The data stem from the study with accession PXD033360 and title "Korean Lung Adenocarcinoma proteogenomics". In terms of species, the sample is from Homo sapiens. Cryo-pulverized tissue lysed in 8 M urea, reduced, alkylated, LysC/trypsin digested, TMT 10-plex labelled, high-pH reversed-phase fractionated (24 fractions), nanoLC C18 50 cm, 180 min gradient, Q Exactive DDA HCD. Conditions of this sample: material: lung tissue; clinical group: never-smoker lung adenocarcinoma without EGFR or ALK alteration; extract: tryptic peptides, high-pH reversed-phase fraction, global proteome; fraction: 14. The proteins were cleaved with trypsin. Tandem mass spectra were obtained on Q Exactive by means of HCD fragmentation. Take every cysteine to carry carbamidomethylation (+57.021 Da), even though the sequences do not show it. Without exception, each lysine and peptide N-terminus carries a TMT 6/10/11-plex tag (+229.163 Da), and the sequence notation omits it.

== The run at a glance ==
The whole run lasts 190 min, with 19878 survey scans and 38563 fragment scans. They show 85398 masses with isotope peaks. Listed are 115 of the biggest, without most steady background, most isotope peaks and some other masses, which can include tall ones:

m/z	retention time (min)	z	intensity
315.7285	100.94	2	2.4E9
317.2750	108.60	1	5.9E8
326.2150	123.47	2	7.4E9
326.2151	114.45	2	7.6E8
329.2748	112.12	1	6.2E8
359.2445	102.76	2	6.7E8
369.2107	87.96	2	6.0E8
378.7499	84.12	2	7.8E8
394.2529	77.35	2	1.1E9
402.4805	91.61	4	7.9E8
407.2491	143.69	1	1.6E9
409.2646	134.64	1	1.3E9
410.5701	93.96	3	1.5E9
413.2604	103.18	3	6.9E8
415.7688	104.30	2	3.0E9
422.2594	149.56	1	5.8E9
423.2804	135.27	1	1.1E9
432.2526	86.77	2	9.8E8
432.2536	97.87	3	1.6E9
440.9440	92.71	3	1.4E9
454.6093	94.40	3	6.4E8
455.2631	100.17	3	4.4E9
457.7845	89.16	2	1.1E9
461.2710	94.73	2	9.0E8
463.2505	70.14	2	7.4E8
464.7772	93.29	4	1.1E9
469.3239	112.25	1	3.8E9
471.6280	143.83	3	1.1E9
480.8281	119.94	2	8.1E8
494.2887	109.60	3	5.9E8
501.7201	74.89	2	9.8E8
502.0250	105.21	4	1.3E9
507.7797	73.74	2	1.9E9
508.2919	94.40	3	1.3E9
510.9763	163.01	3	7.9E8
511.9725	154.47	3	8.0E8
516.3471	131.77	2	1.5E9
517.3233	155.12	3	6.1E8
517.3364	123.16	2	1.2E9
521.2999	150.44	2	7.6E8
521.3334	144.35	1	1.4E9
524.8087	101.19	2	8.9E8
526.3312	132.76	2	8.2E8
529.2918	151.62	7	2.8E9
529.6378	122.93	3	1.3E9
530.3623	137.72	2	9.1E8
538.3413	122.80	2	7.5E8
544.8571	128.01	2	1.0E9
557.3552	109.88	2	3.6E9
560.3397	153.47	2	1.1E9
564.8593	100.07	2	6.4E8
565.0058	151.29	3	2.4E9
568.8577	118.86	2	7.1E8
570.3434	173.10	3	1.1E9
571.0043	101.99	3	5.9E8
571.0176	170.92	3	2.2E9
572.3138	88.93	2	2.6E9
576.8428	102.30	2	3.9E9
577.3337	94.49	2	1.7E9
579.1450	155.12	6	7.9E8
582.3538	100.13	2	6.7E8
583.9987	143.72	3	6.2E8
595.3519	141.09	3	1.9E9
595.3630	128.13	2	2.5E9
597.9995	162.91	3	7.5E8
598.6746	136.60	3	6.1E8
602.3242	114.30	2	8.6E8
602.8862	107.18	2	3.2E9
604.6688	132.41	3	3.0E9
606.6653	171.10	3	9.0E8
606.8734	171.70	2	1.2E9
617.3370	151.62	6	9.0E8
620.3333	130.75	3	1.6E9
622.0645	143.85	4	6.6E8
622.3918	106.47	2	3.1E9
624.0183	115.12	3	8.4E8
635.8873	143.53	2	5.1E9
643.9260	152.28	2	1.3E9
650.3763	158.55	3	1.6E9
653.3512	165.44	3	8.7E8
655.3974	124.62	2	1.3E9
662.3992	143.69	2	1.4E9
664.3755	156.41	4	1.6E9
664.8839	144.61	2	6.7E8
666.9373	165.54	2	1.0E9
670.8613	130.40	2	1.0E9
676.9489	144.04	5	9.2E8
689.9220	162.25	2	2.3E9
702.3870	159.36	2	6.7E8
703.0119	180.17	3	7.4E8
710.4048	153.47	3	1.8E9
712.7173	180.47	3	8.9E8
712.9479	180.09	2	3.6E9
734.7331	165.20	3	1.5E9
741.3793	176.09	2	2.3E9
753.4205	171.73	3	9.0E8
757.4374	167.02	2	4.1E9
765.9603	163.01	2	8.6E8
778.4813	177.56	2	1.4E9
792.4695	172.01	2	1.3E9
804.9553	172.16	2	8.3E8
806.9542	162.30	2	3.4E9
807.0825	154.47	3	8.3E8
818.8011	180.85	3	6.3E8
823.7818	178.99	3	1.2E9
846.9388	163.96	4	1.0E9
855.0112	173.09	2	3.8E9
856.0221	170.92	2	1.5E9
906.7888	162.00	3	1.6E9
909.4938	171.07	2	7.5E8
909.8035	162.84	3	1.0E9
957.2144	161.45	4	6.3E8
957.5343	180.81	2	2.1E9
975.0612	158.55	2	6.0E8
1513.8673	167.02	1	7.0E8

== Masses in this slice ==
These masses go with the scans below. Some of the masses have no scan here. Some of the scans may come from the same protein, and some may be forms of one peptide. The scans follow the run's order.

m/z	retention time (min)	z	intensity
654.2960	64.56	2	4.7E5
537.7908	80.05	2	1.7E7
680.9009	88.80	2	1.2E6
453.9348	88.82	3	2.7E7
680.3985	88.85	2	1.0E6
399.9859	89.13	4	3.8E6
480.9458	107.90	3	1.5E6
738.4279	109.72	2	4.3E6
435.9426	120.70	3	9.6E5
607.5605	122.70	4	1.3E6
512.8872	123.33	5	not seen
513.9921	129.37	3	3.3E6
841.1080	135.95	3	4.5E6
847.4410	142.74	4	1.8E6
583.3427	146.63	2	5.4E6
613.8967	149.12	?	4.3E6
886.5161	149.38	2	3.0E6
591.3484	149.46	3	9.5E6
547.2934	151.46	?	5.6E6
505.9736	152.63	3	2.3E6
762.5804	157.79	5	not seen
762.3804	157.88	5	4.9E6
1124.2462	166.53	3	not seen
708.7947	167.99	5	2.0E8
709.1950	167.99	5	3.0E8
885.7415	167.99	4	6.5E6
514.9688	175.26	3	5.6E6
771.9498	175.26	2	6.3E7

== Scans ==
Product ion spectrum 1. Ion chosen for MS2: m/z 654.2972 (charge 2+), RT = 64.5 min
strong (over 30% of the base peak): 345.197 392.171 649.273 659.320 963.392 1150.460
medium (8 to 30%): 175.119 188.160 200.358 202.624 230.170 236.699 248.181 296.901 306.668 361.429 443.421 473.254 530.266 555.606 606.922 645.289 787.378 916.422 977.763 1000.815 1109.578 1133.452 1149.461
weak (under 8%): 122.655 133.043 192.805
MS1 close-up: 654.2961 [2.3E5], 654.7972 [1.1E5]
Fragment ions: 133.043 imm. C(cam), 175.119 y1, 230.170 intact tag, 345.197 b1, 392.171 y3, 473.254 b2, 645.289 parent-H2O 2+, 649.273 y5, 659.320 b4, 787.378 b5, 916.422 b6, 963.392 y8
Potential peptides:
#1 DQADQECGR 99%

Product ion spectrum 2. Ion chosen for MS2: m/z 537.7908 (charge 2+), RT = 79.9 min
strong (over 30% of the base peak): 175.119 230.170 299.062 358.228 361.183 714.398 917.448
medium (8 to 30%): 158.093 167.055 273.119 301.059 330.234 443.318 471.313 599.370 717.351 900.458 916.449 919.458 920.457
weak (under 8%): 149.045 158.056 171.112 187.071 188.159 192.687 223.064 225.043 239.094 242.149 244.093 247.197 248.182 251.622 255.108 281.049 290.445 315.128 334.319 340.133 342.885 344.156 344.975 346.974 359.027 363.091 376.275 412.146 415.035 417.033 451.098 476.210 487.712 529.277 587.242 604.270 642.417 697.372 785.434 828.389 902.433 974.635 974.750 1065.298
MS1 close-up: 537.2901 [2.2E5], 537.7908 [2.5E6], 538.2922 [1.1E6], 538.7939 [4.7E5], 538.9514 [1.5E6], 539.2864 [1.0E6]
Fragment ions: 158.093 y1-NH3, 175.119 y1, 187.071 DA internal, 230.170 intact tag, 242.149 IQ internal, 244.093 QD internal, 273.119 y2-NH3, 315.128 QDA internal, 330.234 a1, 344.156 y3-NH3, 358.228 b1, 361.183 y3, 443.318 a2, 471.313 b2, 476.210 y4, 529.277 parent-NH3 2+, 587.242 y5-NH3, 599.370 b3, 604.270 y5, 697.372 b4-NH3, 714.398 b4, 717.351 y6, 785.434 b5, 900.458 b6
Potential peptides:
#1 QIQDADR 95%
#2 QLQDADR 5%

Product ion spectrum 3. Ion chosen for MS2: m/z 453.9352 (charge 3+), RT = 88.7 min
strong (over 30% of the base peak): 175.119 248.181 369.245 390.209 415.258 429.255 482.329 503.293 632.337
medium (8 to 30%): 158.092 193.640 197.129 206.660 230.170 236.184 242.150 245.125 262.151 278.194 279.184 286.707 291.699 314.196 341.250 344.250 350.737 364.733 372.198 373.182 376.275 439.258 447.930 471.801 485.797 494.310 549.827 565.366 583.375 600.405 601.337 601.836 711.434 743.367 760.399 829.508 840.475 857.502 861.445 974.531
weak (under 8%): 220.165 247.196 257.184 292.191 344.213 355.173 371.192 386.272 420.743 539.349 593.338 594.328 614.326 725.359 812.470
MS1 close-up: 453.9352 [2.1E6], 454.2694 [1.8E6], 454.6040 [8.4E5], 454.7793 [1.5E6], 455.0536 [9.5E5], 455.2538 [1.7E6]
Fragment ions: 158.092 y1-NH3, 175.119 y1, 193.640 b1 2+, 230.170 intact tag, 242.150 IQ internal, 245.125 y2-NH3, 262.151 y2, 291.699 b3-H2O 2+, 292.191 b3-NH3 2+, 364.733 b4 2+, 371.192 QEI internal, 372.198 y3-H2O, 373.182 y3-NH3, 386.272 b1, 390.209 y3, 420.743 b5-NH3 2+, 429.255 b5 2+, 447.930 parent-H2O 3+, 482.329 b2-NH3, 485.797 b6 2+, 503.293 y4, 549.827 b7 2+, 583.375 b3-NH3, 593.338 b8 2+, 600.405 b3, 614.326 y5-H2O, 632.337 y5, 711.434 b4-NH3, 743.367 y6-NH3, 760.399 y6, 829.508 a5, 840.475 b5-NH3, 857.502 b5, 861.445 y7, 974.531 y8
Potential peptides:
#1 RLTQEIQSR 99%

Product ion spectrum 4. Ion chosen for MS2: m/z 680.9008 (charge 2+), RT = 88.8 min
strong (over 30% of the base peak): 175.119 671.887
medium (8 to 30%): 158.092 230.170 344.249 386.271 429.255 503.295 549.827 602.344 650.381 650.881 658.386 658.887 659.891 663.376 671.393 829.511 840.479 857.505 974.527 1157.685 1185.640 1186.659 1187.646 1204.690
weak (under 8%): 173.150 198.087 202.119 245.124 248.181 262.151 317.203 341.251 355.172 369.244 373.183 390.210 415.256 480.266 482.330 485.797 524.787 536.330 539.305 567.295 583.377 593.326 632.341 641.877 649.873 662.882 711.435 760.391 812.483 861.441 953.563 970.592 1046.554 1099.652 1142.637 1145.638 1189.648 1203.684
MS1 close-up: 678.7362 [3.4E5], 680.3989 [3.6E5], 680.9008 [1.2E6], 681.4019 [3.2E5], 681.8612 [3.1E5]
Fragment ions: 158.092 y1-NH3, 175.119 y1, 230.170 intact tag, 245.124 y2-NH3, 262.151 y2, 373.183 y3-NH3, 386.271 b1, 390.210 y3, 429.255 b5 2+, 482.330 b2-NH3, 485.797 b6 2+, 503.295 y4, 549.827 b7 2+, 583.377 b3-NH3, 632.341 y5, 671.393 parent-H2O 2+, 671.887 parent-NH3 2+, 711.435 b4-NH3, 760.391 y6, 829.511 a5, 840.479 b5-NH3, 857.505 b5, 861.441 y7, 953.563 b6-NH3, 970.592 b6, 974.527 y8
Potential peptides:
#1 RLTQEIQSR picked at isotope +1 99%

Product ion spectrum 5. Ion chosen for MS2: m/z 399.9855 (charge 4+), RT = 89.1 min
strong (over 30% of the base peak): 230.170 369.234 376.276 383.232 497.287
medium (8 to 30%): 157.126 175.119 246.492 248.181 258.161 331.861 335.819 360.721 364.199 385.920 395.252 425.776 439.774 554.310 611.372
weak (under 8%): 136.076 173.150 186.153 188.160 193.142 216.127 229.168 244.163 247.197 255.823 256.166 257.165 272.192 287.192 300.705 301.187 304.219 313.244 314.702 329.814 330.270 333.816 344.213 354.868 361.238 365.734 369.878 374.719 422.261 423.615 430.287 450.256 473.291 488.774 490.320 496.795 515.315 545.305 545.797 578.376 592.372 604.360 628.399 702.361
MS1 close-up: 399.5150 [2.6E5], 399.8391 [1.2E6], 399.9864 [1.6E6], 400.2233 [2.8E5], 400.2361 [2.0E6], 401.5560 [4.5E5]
Fragment ions: 230.170 intact tag, 255.823 b4 3+, 258.161 b2 2+, 314.702 b3 2+, 331.861 b6 3+, 369.878 b7 3+, 374.719 b4-NH3 2+, 376.276 y1, 383.232 b4 2+, 439.774 b5 2+, 473.291 y2-NH3, 488.774 b6-NH3 2+, 490.320 y2, 497.287 b6 2+, 515.315 b2, 545.305 b7-H2O 2+, 545.797 b7-NH3 2+, 554.310 b7 2+, 604.360 y3, 611.372 b3-NH3, 628.399 b3, 702.361 y4-NH3
Potential peptides:
#1 RELHLDNNK 99%

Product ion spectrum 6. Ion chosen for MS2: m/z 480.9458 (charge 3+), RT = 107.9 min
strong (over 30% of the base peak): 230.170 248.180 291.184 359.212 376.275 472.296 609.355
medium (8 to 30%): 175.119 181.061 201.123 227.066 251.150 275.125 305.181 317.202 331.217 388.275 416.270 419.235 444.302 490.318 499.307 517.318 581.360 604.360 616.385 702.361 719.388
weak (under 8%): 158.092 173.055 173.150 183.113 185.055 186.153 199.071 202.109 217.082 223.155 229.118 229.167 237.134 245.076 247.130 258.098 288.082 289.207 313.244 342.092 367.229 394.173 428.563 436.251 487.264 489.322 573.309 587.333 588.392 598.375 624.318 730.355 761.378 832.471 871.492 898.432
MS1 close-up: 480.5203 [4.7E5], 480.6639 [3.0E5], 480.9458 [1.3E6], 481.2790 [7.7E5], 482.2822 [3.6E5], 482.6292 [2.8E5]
Against scan 5, the neutral mass is about 156.10 Da lighter. Recurring here: that scan's y1, y2 and y3. Moved by the same mass, divided by the ion's charge: scan 5's b2 to 359.212 (b1 here), b3 to 472.296 (b2 here), b4 2+ to 305.181 (b3 2+ here), b6 2+ to 419.235 (b5 2+ here).
Fragment ions: 201.123 LD-CO internal, 223.155 LH-CO internal, 229.118 LD internal, 230.170 intact tag, 251.150 LH internal, 305.181 b3 2+, 331.217 a1, 359.212 b1, 376.275 y1, 419.235 b5 2+, 444.302 a2, 472.296 b2, 490.318 y2, 581.360 a3, 587.333 y3-NH3, 604.360 y3, 609.355 b3, 702.361 y4-NH3, 719.388 y4, 832.471 y5
Potential peptides:
#1 ELHLDNNK 99%

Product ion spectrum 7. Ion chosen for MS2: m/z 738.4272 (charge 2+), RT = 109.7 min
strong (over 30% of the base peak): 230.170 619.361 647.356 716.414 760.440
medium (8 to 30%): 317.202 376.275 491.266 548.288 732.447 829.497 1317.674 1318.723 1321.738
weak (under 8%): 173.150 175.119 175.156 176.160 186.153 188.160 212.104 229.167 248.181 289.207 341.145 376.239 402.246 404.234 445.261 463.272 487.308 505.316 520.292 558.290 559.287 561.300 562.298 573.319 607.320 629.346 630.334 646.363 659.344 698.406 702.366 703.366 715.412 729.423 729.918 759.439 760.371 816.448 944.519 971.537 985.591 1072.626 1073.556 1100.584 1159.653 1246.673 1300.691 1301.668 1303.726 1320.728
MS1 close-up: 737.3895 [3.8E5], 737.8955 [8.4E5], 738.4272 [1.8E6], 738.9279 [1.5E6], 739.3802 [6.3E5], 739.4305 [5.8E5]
Fragment ions: 212.104 PN internal, 230.170 intact tag, 289.207 a1, 317.202 b1, 341.145 PNE internal, 376.239 a2, 376.275 y1, 404.234 b2, 463.272 a3, 487.308 y2-H2O, 491.266 b3, 505.316 y2, 520.292 a4, 548.288 b4, 619.361 y3, 629.346 b5-H2O, 647.356 b5, 698.406 y4-H2O, 716.414 y4, 729.423 parent-H2O 2+, 729.918 parent-NH3 2+, 732.447 a6, 760.440 b6, 829.497 y5, 971.537 b8, 985.591 y7, 1072.626 y8, 1100.584 b9, 1159.653 y9
Potential peptides:
#1 SSSGVIPNEK 99%

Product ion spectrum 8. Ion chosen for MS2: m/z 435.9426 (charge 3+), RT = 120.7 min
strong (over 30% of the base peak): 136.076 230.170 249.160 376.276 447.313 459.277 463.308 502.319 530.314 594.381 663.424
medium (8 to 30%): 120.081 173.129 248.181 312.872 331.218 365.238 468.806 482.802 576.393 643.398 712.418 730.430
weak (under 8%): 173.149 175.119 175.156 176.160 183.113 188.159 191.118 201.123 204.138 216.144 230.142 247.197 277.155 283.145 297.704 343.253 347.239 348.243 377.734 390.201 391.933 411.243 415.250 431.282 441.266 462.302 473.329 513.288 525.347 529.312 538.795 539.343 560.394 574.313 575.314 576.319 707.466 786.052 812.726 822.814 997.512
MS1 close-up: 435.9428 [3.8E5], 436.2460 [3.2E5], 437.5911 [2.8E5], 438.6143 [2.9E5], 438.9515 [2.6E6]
Fragment ions: 173.129 IS-CO internal, 183.113 IS-H2O internal, 201.123 IS internal, 230.170 intact tag, 331.218 b1, 376.276 y1, 431.282 a2, 441.266 b2-H2O, 459.277 b2, 463.308 y2, 502.319 a3, 513.288 b3-NH3, 530.314 b3, 576.393 y3, 643.398 b4, 663.424 y4, 712.418 b5-H2O, 730.430 b5
Potential peptides:
#1 TQAISISK 99%

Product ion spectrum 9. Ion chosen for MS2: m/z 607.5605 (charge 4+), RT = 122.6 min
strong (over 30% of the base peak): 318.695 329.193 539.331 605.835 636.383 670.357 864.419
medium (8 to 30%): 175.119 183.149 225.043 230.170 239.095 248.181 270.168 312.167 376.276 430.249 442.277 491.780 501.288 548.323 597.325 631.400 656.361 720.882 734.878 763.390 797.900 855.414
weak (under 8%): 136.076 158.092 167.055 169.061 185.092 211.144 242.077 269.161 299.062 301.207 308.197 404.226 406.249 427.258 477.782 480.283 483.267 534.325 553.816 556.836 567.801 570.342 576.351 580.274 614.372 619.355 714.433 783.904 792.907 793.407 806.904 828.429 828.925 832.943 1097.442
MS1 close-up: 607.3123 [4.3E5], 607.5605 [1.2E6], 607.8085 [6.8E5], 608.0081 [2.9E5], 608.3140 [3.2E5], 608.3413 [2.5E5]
Fragment ions: 158.092 y1-NH3, 175.119 y1, 183.149 PL-CO internal, 211.144 PL internal, 230.170 intact tag, 270.168 y5 2+, 301.207 b1, 308.197 PPL internal, 312.167 y3-NH3, 318.695 y6 2+, 329.193 y3, 430.249 b2, 442.277 y4, 501.288 b3, 539.331 y5, 614.372 b4, 619.355 y6-NH3, 636.383 y6
Potential peptides:
#1 AEALM(ox)RELDEEGSDPPLPGR 90%

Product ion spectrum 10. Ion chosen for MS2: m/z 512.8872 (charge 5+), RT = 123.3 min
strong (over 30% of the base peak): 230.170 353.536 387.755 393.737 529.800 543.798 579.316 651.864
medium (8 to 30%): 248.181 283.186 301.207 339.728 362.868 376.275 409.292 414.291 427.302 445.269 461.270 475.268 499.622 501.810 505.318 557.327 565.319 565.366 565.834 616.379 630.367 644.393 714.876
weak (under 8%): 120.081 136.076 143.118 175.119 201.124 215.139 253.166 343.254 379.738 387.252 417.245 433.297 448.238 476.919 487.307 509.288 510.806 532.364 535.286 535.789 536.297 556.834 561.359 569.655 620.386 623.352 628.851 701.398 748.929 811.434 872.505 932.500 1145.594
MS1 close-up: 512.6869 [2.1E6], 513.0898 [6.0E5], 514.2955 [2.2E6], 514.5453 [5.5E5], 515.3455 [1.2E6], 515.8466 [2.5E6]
Fragment ions: 136.076 imm. Y, 215.139 LT internal, 230.170 intact tag, 253.166 y2 2+, 301.207 b1, 362.868 b7 3+, 376.275 y1, 387.755 y4 2+, 393.737 b5 2+, 414.291 b2, 445.269 y5 2+, 475.268 b6 2+, 476.919 b11 3+, 487.307 y2-H2O, 501.810 y6 2+, 505.318 y2, 535.286 b7-NH3 2+, 535.789 b7-NH3 2+ isotope, 543.798 b7 2+, 556.834 y7-H2O 2+, 557.327 y7-NH3 2+, 565.834 y7 2+, 579.316 b8 2+, 623.352 y8 2+, 628.851 b9 2+, 630.367 b4, 644.393 y3-NH3, 651.864 y9 2+, 701.398 y10 2+, 714.876 b11 2+, 872.505 y5-NH3, 932.500 b6-NH3
Potential peptides:
#1 ALTDRYHAVGDQLDLREK picked at isotope +2 99%

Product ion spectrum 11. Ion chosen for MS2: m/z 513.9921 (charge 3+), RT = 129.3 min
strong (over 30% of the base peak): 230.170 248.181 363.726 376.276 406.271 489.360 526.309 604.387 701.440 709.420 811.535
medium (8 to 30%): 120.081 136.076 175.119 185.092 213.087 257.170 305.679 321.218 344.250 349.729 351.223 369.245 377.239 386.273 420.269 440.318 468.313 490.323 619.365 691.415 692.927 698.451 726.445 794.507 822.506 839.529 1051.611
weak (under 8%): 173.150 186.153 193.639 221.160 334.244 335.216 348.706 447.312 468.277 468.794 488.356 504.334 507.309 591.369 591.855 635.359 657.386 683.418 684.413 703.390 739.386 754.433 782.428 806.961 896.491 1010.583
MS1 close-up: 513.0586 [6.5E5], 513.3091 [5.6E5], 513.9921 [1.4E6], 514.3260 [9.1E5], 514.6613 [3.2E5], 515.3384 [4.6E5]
Fragment ions: 185.092 PS internal, 193.639 b1 2+, 213.087 PD internal, 230.170 intact tag, 335.216 b4 2+, 351.223 y4 2+, 363.726 b5 2+, 376.276 y1, 386.273 b1, 420.269 b6 2+, 468.313 b2-NH3, 468.794 b7 2+, 489.360 y2, 526.309 b8 2+, 604.387 y3, 684.413 y4-NH3, 698.451 a5, 701.440 y4, 709.420 b5-NH3, 726.445 b5, 811.535 a6, 822.506 b6-NH3, 839.529 b6, 1051.611 b8
Potential peptides:
#1 RVPSGLPDLK 99%

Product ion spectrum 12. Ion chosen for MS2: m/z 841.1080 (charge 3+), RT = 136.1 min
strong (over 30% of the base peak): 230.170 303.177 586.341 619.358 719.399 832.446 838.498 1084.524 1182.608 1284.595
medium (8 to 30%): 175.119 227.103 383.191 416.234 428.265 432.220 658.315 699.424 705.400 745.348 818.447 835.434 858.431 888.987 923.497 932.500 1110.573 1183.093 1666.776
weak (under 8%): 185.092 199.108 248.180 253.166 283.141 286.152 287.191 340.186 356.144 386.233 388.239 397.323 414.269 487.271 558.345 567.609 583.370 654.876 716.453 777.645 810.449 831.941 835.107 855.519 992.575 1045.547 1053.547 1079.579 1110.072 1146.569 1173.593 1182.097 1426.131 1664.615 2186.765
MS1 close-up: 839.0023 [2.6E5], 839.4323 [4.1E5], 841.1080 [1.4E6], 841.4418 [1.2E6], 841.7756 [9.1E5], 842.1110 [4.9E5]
Fragment ions: 175.119 y1, 185.092 SP internal, 199.108 EP-CO internal, 227.103 EP internal, 230.170 intact tag, 286.152 y2-NH3, 287.191 b1, 303.177 y2, 340.186 PEL internal, 356.144 EPE internal, 383.191 PGLD internal, 388.239 a2, 416.234 b2, 428.265 b6 2+, 432.220 y3, 487.271 b3, 558.345 a4, 586.341 b4, 619.358 b10 2+, 654.876 b11 2+, 658.315 y5, 699.424 b5, 719.399 b12 2+, 745.348 y6, 832.446 b14 2+, 835.107 parent-H2O 3+, 835.434 parent-NH3 3+, 838.498 b6-NH3, 855.519 b6, 858.431 y7, 888.987 b15 2+, 923.497 b16-H2O 2+, 932.500 b16 2+, 992.575 b8-NH3, 1045.547 b18 2+, 1053.547 y19 2+, 1084.524 y9, 1110.072 b19 2+, 1110.573 b19 2+ isotope, 1284.595 y11, 1666.776 y15
Potential peptides:
#1 GEAVLRPGLDAEPELSPEEQR 99%

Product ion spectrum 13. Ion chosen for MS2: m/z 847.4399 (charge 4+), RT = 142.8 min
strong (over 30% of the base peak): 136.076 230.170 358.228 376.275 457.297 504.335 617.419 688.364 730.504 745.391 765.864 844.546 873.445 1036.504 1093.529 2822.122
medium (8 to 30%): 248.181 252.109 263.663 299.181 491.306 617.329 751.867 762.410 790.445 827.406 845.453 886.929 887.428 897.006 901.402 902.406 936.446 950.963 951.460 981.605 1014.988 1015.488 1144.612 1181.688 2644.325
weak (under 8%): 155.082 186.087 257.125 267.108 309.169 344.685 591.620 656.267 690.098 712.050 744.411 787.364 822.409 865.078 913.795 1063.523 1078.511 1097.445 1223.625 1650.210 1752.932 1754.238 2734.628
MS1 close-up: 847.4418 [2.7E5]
Fragment ions: 136.076 imm. Y, 155.082 GP internal, 186.087 GQ internal, 230.170 intact tag, 252.109 HN internal, 257.125 QQ internal, 267.108 EH internal, 358.228 b1, 376.275 y1, 457.297 b2, 491.306 y6 2+, 504.335 y2, 617.329 b3, 617.419 y3, 688.364 b4, 730.504 y4, 745.391 b5, 844.546 y5, 845.453 a6, 873.445 b6, 897.006 y13 2+, 981.605 y6, 1036.504 b7, 1093.529 b8, 1181.688 y8
Potential peptides:
#1 QVCAGQYGPGM(ox)AELEQQIAEHNILQK 98%

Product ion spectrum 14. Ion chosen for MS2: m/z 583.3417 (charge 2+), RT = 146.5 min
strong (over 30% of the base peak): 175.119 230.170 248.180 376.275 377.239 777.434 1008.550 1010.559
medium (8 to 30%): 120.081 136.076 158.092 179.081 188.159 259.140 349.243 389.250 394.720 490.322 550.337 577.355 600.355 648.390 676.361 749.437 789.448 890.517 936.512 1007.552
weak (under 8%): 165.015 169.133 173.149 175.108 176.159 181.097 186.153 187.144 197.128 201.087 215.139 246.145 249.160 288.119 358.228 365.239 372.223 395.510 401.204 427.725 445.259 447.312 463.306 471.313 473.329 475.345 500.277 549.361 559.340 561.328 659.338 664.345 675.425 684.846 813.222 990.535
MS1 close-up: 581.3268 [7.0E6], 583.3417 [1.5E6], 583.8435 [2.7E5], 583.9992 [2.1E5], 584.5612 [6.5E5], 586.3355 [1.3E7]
Fragment ions: 120.081 imm. F, 158.092 y1-NH3, 175.119 y1, 187.144 LT-CO internal, 197.128 LT-H2O internal, 201.087 AE internal, 215.139 LT internal, 230.170 intact tag, 259.140 y2-NH3, 288.119 SAE internal, 349.243 a1, 372.223 y3-NH3, 377.239 b1, 389.250 y3, 401.204 LSAE internal, 490.322 b2, 500.277 y4-H2O, 549.361 a3, 559.340 b3-H2O, 577.355 b3, 648.390 b4, 659.338 y6-NH3, 676.361 y6, 749.437 a5, 777.434 b5, 789.448 y7, 890.517 b6
Potential peptides:
#1 FLSAELTR 99%

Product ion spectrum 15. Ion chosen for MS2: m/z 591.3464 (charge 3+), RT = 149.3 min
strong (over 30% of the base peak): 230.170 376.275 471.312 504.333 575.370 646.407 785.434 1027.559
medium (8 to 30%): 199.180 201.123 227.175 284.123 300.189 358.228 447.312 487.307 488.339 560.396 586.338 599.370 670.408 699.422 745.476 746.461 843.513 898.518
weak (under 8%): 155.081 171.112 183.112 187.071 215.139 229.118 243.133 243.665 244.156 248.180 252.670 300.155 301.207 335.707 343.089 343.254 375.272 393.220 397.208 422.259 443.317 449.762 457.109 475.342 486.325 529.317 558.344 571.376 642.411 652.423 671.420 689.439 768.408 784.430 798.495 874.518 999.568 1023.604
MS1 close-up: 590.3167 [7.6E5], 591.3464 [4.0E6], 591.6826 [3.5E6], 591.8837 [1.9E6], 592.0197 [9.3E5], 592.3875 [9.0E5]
Fragment ions: 171.112 GL internal, 187.071 AD internal, 201.123 DL-CO internal, 215.139 LE-CO internal, 229.118 DL internal, 230.170 intact tag, 243.133 LE internal, 244.156 y2-NH3 2+, 252.670 y2 2+, 300.155 ADL internal, 301.207 b1, 358.228 b2, 376.275 y1, 443.317 a3, 471.312 b3, 486.325 y2-H2O, 487.307 y2-NH3, 504.333 y2, 558.344 y3-NH3, 571.376 a4, 575.370 y3, 599.370 b4, 642.411 a5, 646.407 y4, 670.408 b5, 745.476 y5, 768.408 b6-NH3, 785.434 b6, 874.518 y6, 898.518 b7, 999.568 a8, 1027.559 b8
Potential peptides:
#1 AGLQADLEVAAQK 99%

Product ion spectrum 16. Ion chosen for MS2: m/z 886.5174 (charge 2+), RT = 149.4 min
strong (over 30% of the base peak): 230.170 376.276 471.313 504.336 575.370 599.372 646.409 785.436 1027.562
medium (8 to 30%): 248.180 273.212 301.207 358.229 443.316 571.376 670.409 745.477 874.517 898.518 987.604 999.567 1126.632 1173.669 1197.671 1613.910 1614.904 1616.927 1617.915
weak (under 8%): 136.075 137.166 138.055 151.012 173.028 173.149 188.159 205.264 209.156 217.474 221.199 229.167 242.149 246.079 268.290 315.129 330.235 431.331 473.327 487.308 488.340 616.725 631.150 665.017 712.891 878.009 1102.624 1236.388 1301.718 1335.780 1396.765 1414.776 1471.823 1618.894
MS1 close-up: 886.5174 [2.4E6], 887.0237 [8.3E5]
Same neutral mass as scan 15, in a different charge state and at about the same time. Shared peaks include scan 15's b7, b8, y1, y2, y3, y4, y5 and y6.
Fragment ions: 230.170 intact tag, 242.149 LQ internal, 273.212 a1, 301.207 b1, 315.129 QAD internal, 330.235 a2, 358.229 b2, 376.276 y1, 443.316 a3, 471.313 b3, 487.308 y2-NH3, 504.336 y2, 571.376 a4, 575.370 y3, 599.372 b4, 646.409 y4, 670.409 b5, 745.477 y5, 785.436 b6, 874.517 y6, 878.009 parent-NH3 2+, 898.518 b7, 987.604 y7, 999.567 a8, 1027.562 b8, 1102.624 y8, 1126.632 b9, 1173.669 y9, 1197.671 b10, 1301.718 y10, 1396.765 b12, 1471.823 y12
Potential peptides:
#1 AGLQADLEVAAQK 99%

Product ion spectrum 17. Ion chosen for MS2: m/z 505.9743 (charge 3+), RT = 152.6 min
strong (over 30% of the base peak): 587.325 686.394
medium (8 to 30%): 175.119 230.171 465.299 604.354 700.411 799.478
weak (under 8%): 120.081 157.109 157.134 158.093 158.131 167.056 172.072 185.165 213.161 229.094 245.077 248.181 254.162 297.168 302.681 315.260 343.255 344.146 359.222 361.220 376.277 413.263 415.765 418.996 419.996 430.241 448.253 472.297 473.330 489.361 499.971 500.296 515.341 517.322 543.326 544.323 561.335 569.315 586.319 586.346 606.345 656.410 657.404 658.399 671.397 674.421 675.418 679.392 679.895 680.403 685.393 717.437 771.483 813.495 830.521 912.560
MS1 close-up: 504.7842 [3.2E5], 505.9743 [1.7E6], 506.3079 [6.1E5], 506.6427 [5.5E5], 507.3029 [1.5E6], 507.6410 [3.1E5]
Fragment ions: 157.109 y1-H2O, 158.093 y1-NH3, 175.119 y1, 185.165 VL-CO internal, 213.161 VL internal, 230.171 intact tag, 245.077 ED internal, 302.681 y5 2+, 315.260 a1, 343.255 b1, 344.146 EDV internal, 359.222 y6 2+, 413.263 y3-NH3, 415.765 y7 2+, 430.241 SSVR internal, 465.299 y8 2+, 472.297 b2, 499.971 parent-H2O 3+, 500.296 parent-NH3 3+, 517.322 y4, 569.315 b3-H2O, 586.346 y5-H2O, 587.325 b3, 604.354 y5, 658.399 a4, 671.397 b10 2+, 686.394 b4, 700.411 y6-NH3, 717.437 y6, 771.483 a5, 799.478 b5, 813.495 y7-NH3, 830.521 y7, 912.560 b6
Potential peptides:
#1 IEDVLLSSVRR 99%

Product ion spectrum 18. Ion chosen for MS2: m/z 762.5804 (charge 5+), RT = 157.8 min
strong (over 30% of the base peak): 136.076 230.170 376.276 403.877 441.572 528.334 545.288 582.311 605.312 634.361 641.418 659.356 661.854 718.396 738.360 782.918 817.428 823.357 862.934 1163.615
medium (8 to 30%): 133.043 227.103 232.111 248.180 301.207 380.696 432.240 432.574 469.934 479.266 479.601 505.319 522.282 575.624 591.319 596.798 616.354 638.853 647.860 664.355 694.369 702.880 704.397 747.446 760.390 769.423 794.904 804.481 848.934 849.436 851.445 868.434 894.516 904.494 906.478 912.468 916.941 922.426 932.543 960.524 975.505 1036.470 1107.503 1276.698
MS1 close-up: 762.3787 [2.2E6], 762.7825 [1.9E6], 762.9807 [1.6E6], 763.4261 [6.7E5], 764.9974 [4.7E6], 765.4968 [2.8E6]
Fragment ions: 133.043 imm. C(cam), 230.170 intact tag, 301.207 b1, 376.276 y1, 403.877 b9 3+, 441.572 b10 3+, 479.266 b11 3+, 479.601 b11 3+ isotope, 505.319 y2, 522.282 b12 3+, 575.624 b13 3+, 596.798 b9-NH3 2+, 605.312 b9 2+, 616.354 y3-H2O, 634.361 y3, 659.356 b5, 661.854 b10 2+, 718.396 b11 2+, 747.446 y4, 782.918 b12 2+, 862.934 b13 2+, 894.516 y5, 912.468 b14 2+, 1163.615 y8-CH4SO, 1276.698 y9-CH4SO
Potential peptides:
#1 AAATDHRQELIECVANSDEQLGEM(ox)FLEEK picked at isotope +1 85%

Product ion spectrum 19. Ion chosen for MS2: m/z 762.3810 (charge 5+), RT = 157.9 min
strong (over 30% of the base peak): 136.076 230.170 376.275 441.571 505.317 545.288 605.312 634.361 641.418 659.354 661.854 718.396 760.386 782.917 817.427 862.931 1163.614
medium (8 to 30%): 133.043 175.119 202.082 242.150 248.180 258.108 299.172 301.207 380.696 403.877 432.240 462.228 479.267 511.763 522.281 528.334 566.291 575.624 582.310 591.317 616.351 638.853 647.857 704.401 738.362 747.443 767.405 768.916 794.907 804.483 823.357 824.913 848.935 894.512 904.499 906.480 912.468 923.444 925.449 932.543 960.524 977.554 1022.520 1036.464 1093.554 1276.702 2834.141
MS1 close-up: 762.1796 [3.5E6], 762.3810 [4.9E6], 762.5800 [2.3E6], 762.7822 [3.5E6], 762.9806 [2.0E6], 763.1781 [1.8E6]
Fragment ions: 133.043 imm. C(cam), 202.082 NS internal, 230.170 intact tag, 242.150 QL internal, 258.108 QE internal, 299.172 QLG internal, 301.207 b1, 376.275 y1, 403.877 b9 3+, 441.571 b10 3+, 479.267 b11 3+, 505.317 y2, 522.281 b12 3+, 575.624 b13 3+, 605.312 b9 2+, 616.351 y3-H2O, 634.361 y3, 659.354 b5, 661.854 b10 2+, 718.396 b11 2+, 747.443 y4, 782.917 b12 2+, 862.931 b13 2+, 894.512 y5, 912.468 b14 2+, 977.554 y6-CH4SO, 1163.614 y8-CH4SO, 1276.702 y9-CH4SO
Potential peptides:
#1 AAATDHRQELIECVANSDEQLGEM(ox)FLEEK 90%

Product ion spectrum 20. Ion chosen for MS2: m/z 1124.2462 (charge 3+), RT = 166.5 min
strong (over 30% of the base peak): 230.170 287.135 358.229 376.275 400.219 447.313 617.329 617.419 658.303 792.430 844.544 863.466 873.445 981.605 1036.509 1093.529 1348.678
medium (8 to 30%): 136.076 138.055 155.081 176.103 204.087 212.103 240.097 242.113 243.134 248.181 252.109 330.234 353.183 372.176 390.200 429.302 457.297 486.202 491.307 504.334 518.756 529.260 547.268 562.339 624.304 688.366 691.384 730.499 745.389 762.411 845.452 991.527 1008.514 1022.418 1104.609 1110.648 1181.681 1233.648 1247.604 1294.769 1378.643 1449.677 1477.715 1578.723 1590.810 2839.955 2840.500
Compared with scan 13, the neutral mass is about 16.01 Da lighter. The peaks in common include scan 13's y1, y2, y3, y4, y5, y6, y6 2+ and y8.
Fragment ions: 136.076 imm. Y, 155.081 GP internal, 212.103 GPG internal, 230.170 intact tag, 243.134 EL internal, 252.109 HN internal, 330.234 a1, 358.229 b1, 372.176 ELE internal, 376.275 y1, 429.302 a2, 457.297 b2, 486.202 PGMAE internal, 491.307 y6 2+, 504.334 y2, 617.329 b3, 617.419 y3, 688.366 b4, 730.499 y4, 745.389 b5, 844.544 y5, 845.452 a6, 873.445 b6, 981.605 y6, 1008.514 a7, 1036.509 b7, 1093.529 b8, 1110.648 y7, 1181.681 y8, 1247.604 b10, 1294.769 y9, 1378.643 b11, 1449.677 b12, 1578.723 b13
Potential peptides:
#1 QVCAGQYGPGMAELEQQIAEHNILQK 99%

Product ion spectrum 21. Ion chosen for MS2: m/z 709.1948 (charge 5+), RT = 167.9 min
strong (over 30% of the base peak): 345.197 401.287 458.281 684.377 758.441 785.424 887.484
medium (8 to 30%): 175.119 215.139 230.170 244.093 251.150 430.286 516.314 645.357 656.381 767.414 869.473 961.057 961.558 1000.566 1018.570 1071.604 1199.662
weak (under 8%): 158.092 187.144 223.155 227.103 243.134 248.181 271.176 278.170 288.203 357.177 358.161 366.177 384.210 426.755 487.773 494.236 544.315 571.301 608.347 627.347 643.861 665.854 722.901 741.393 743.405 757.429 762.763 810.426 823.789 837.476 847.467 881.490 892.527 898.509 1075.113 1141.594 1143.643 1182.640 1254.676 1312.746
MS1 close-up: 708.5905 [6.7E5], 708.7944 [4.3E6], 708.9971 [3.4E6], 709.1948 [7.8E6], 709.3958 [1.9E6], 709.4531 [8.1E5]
Fragment ions: 158.092 y1-NH3, 175.119 y1, 187.144 TL-CO internal, 215.139 TL internal, 223.155 LH-CO internal, 227.103 PE internal, 230.170 intact tag, 243.134 EL internal, 244.093 NE internal, 251.150 LH internal, 271.176 y2-NH3, 288.203 y2, 345.197 b1, 357.177 LNE internal, 358.161 LED internal, 366.177 HLD internal, 401.287 y3, 430.286 a2, 458.281 b2, 494.236 NELH internal, 516.314 y4, 627.347 y5-H2O, 645.357 y5, 656.381 a4, 684.377 b4, 743.405 b15 3+, 757.429 a5, 758.441 y6, 762.763 y17 3+, 767.414 b5-H2O, 785.424 b5, 810.426 b12 2+, 823.789 b17 3+, 847.467 b18 3+, 869.473 y7-H2O, 881.490 y20 3+, 887.484 y7, 892.527 y13 2+, 898.509 b6, 961.057 y14 2+, 961.558 y14 2+ isotope, 1000.566 y8, 1018.570 y15 2+, 1071.604 y9, 1075.113 y16 2+, 1141.594 b8, 1143.643 y17 2+, 1182.640 y10-NH3, 1199.662 y10, 1254.676 b9, 1312.746 y11
Potential peptides:
#1 DLPETLNELHLDHNKIQAIELEDLLR picked at isotope +2 99%

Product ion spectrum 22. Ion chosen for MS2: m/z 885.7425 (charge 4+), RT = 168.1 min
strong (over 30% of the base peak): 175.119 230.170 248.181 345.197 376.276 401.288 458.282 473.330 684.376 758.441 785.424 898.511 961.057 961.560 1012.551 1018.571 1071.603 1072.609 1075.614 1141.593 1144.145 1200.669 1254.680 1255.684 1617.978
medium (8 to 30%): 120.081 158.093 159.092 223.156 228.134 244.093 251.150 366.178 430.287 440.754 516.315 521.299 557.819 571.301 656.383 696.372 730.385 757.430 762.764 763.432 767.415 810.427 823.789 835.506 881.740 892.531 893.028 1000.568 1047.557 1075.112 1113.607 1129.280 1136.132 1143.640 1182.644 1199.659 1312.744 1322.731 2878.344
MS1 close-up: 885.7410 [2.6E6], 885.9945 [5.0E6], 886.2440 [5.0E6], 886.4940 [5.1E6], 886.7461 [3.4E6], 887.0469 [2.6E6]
Fragment ions: 158.093 y1-NH3, 175.119 y1, 223.156 LH-CO internal, 228.134 LN internal, 230.170 intact tag, 244.093 NE internal, 251.150 LH internal, 345.197 b1, 366.178 HLD internal, 401.288 y3, 430.287 a2, 458.282 b2, 516.315 y4, 656.383 a4, 684.376 b4, 696.372 b10 2+, 757.430 a5, 758.441 y6, 762.764 y17 3+, 767.415 b5-H2O, 785.424 b5, 810.427 b12 2+, 823.789 b17 3+, 835.506 y12 2+, 892.531 y13 2+, 893.028 y13 2+ isotope, 898.511 b6, 961.057 y14 2+, 961.560 y14 2+ isotope, 1000.568 y8, 1012.551 b7, 1018.571 y15 2+, 1071.603 y9, 1072.609 y9 isotope, 1075.112 y16 2+, 1075.614 y16 2+ isotope, 1141.593 b8, 1143.640 y17 2+, 1144.145 y17 2+ isotope, 1182.644 y10-NH3, 1199.659 y10, 1200.669 y10 isotope, 1254.680 b9, 1255.684 b9 isotope, 1312.744 y11
Potential peptides:
#1 DLPETLNELHLDHNKIQAIELEDLLR 99%

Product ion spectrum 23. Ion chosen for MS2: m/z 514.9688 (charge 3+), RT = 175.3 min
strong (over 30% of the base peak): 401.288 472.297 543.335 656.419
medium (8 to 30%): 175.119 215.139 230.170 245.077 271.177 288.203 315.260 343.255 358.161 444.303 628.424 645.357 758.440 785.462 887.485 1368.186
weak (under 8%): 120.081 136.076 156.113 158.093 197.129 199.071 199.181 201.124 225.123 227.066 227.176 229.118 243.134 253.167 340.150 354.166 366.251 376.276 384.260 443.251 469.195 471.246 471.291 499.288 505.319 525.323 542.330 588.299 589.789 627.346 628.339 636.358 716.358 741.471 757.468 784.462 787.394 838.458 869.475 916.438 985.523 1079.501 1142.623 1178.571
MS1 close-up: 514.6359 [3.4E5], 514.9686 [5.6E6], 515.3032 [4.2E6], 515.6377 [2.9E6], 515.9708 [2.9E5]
Relative to scan 22, the neutral mass is about 1997.06 Da lighter. Recurring here: scan 22's y1, y3 and y6.
Fragment ions: 158.093 y1-NH3, 175.119 y1, 199.181 LL-CO internal, 201.124 DL-CO internal, 215.139 IE-CO internal, 225.123 IE-H2O internal, 227.066 ED-H2O internal, 227.176 LL internal, 229.118 DL internal, 230.170 intact tag, 243.134 IE internal, 245.077 ED internal, 271.177 y2-NH3, 288.203 y2, 315.260 a1, 340.150 LED-H2O internal, 343.255 b1, 358.161 LED internal, 384.260 y3-NH3, 401.288 y3, 444.303 a2, 471.246 LEDL internal, 472.297 b2, 499.288 y4-NH3, 525.323 b3-H2O, 543.335 b3, 627.346 y5-H2O, 628.424 a4, 645.357 y5, 656.419 b4, 757.468 a5, 758.440 y6, 785.462 b5, 869.475 y7-H2O, 887.485 y7, 1142.623 b8
Potential peptides:
#1 IQ(deam)AIELEDLLR 99%

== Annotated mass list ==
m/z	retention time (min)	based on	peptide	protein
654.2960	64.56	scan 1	DQADQECGR	EVPL
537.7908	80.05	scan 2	QIQDADR	EVPL (or a close relative)
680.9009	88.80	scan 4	RLTQEIQSR picked at isotope +1	EVPL
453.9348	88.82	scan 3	RLTQEIQSR	EVPL
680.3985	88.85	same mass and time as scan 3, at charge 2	RLTQEIQSR	EVPL
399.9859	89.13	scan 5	RELHLDNNK	BGN (or a close relative)
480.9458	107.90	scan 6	ELHLDNNK	BGN (or a close relative)
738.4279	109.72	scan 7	SSSGVIPNEK	GFM1
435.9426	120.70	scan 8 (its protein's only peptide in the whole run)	TQAISISK	HIP1R (rests on one peptide)
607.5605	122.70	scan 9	AEALM(ox)RELDEEGSDPPLPGR	CHLSN
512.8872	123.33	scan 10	ALTDRYHAVGDQLDLREK picked at isotope +2	EVPL
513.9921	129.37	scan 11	RVPSGLPDLK	BGN
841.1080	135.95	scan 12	GEAVLRPGLDAEPELSPEEQR	CHLSN
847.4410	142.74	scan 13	QVCAGQYGPGM(ox)AELEQQIAEHNILQK	EVPL
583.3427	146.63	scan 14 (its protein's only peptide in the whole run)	FLSAELTR	TAPT1 (rests on one peptide)
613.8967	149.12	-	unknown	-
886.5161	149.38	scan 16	AGLQADLEVAAQK	EVPL
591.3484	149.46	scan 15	AGLQADLEVAAQK	EVPL
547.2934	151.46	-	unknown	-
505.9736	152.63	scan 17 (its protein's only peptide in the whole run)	IEDVLLSSVRR	PDCL3 (rests on one peptide)
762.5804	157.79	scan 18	AAATDHRQELIECVANSDEQLGEM(ox)FLEEK picked at isotope +1	GFM1
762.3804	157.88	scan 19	AAATDHRQELIECVANSDEQLGEM(ox)FLEEK	GFM1
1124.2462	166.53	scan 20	QVCAGQYGPGMAELEQQIAEHNILQK	EVPL
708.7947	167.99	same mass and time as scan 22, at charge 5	DLPETLNELHLDHNKIQAIELEDLLR	BGN
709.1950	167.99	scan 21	DLPETLNELHLDHNKIQAIELEDLLR picked at isotope +2	BGN
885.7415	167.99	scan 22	DLPETLNELHLDHNKIQAIELEDLLR	BGN
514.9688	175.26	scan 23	IQ(deam)AIELEDLLR	BGN
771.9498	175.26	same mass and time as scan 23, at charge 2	IQ(deam)AIELEDLLR	BGN

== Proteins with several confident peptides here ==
- Scans 1, 2, 3, 4, 10, 13, 15, 16 and 20: 6 peptides of Envoplakin (EVPL, Q92817). These scans cover residues 162-187, 640-646, 726-743, 792-800, 987-999 and 1586-1594 of its 2033 residues. 1 of the peptides could also come from a close relative.
- Scans 5, 6, 11, 21, 22 and 23: 5 peptides of Biglycan (BGN, P21810). These scans cover residues 226-251, 280-288 and 291-300 of its 368 residues. 2 of the peptides could also come from a close relative.
- Scans 7, 18 and 19: 2 peptides of Elongation factor G, mitochondrial (GFM1, Q96RP9). These scans cover residues 36-45 and 244-272 of its 751 residues.
- Scans 9 and 12: 2 peptides of Protein cholesin (CHLSN, Q9BRJ6). These scans cover residues 44-64 and 163-182 of its 194 residues.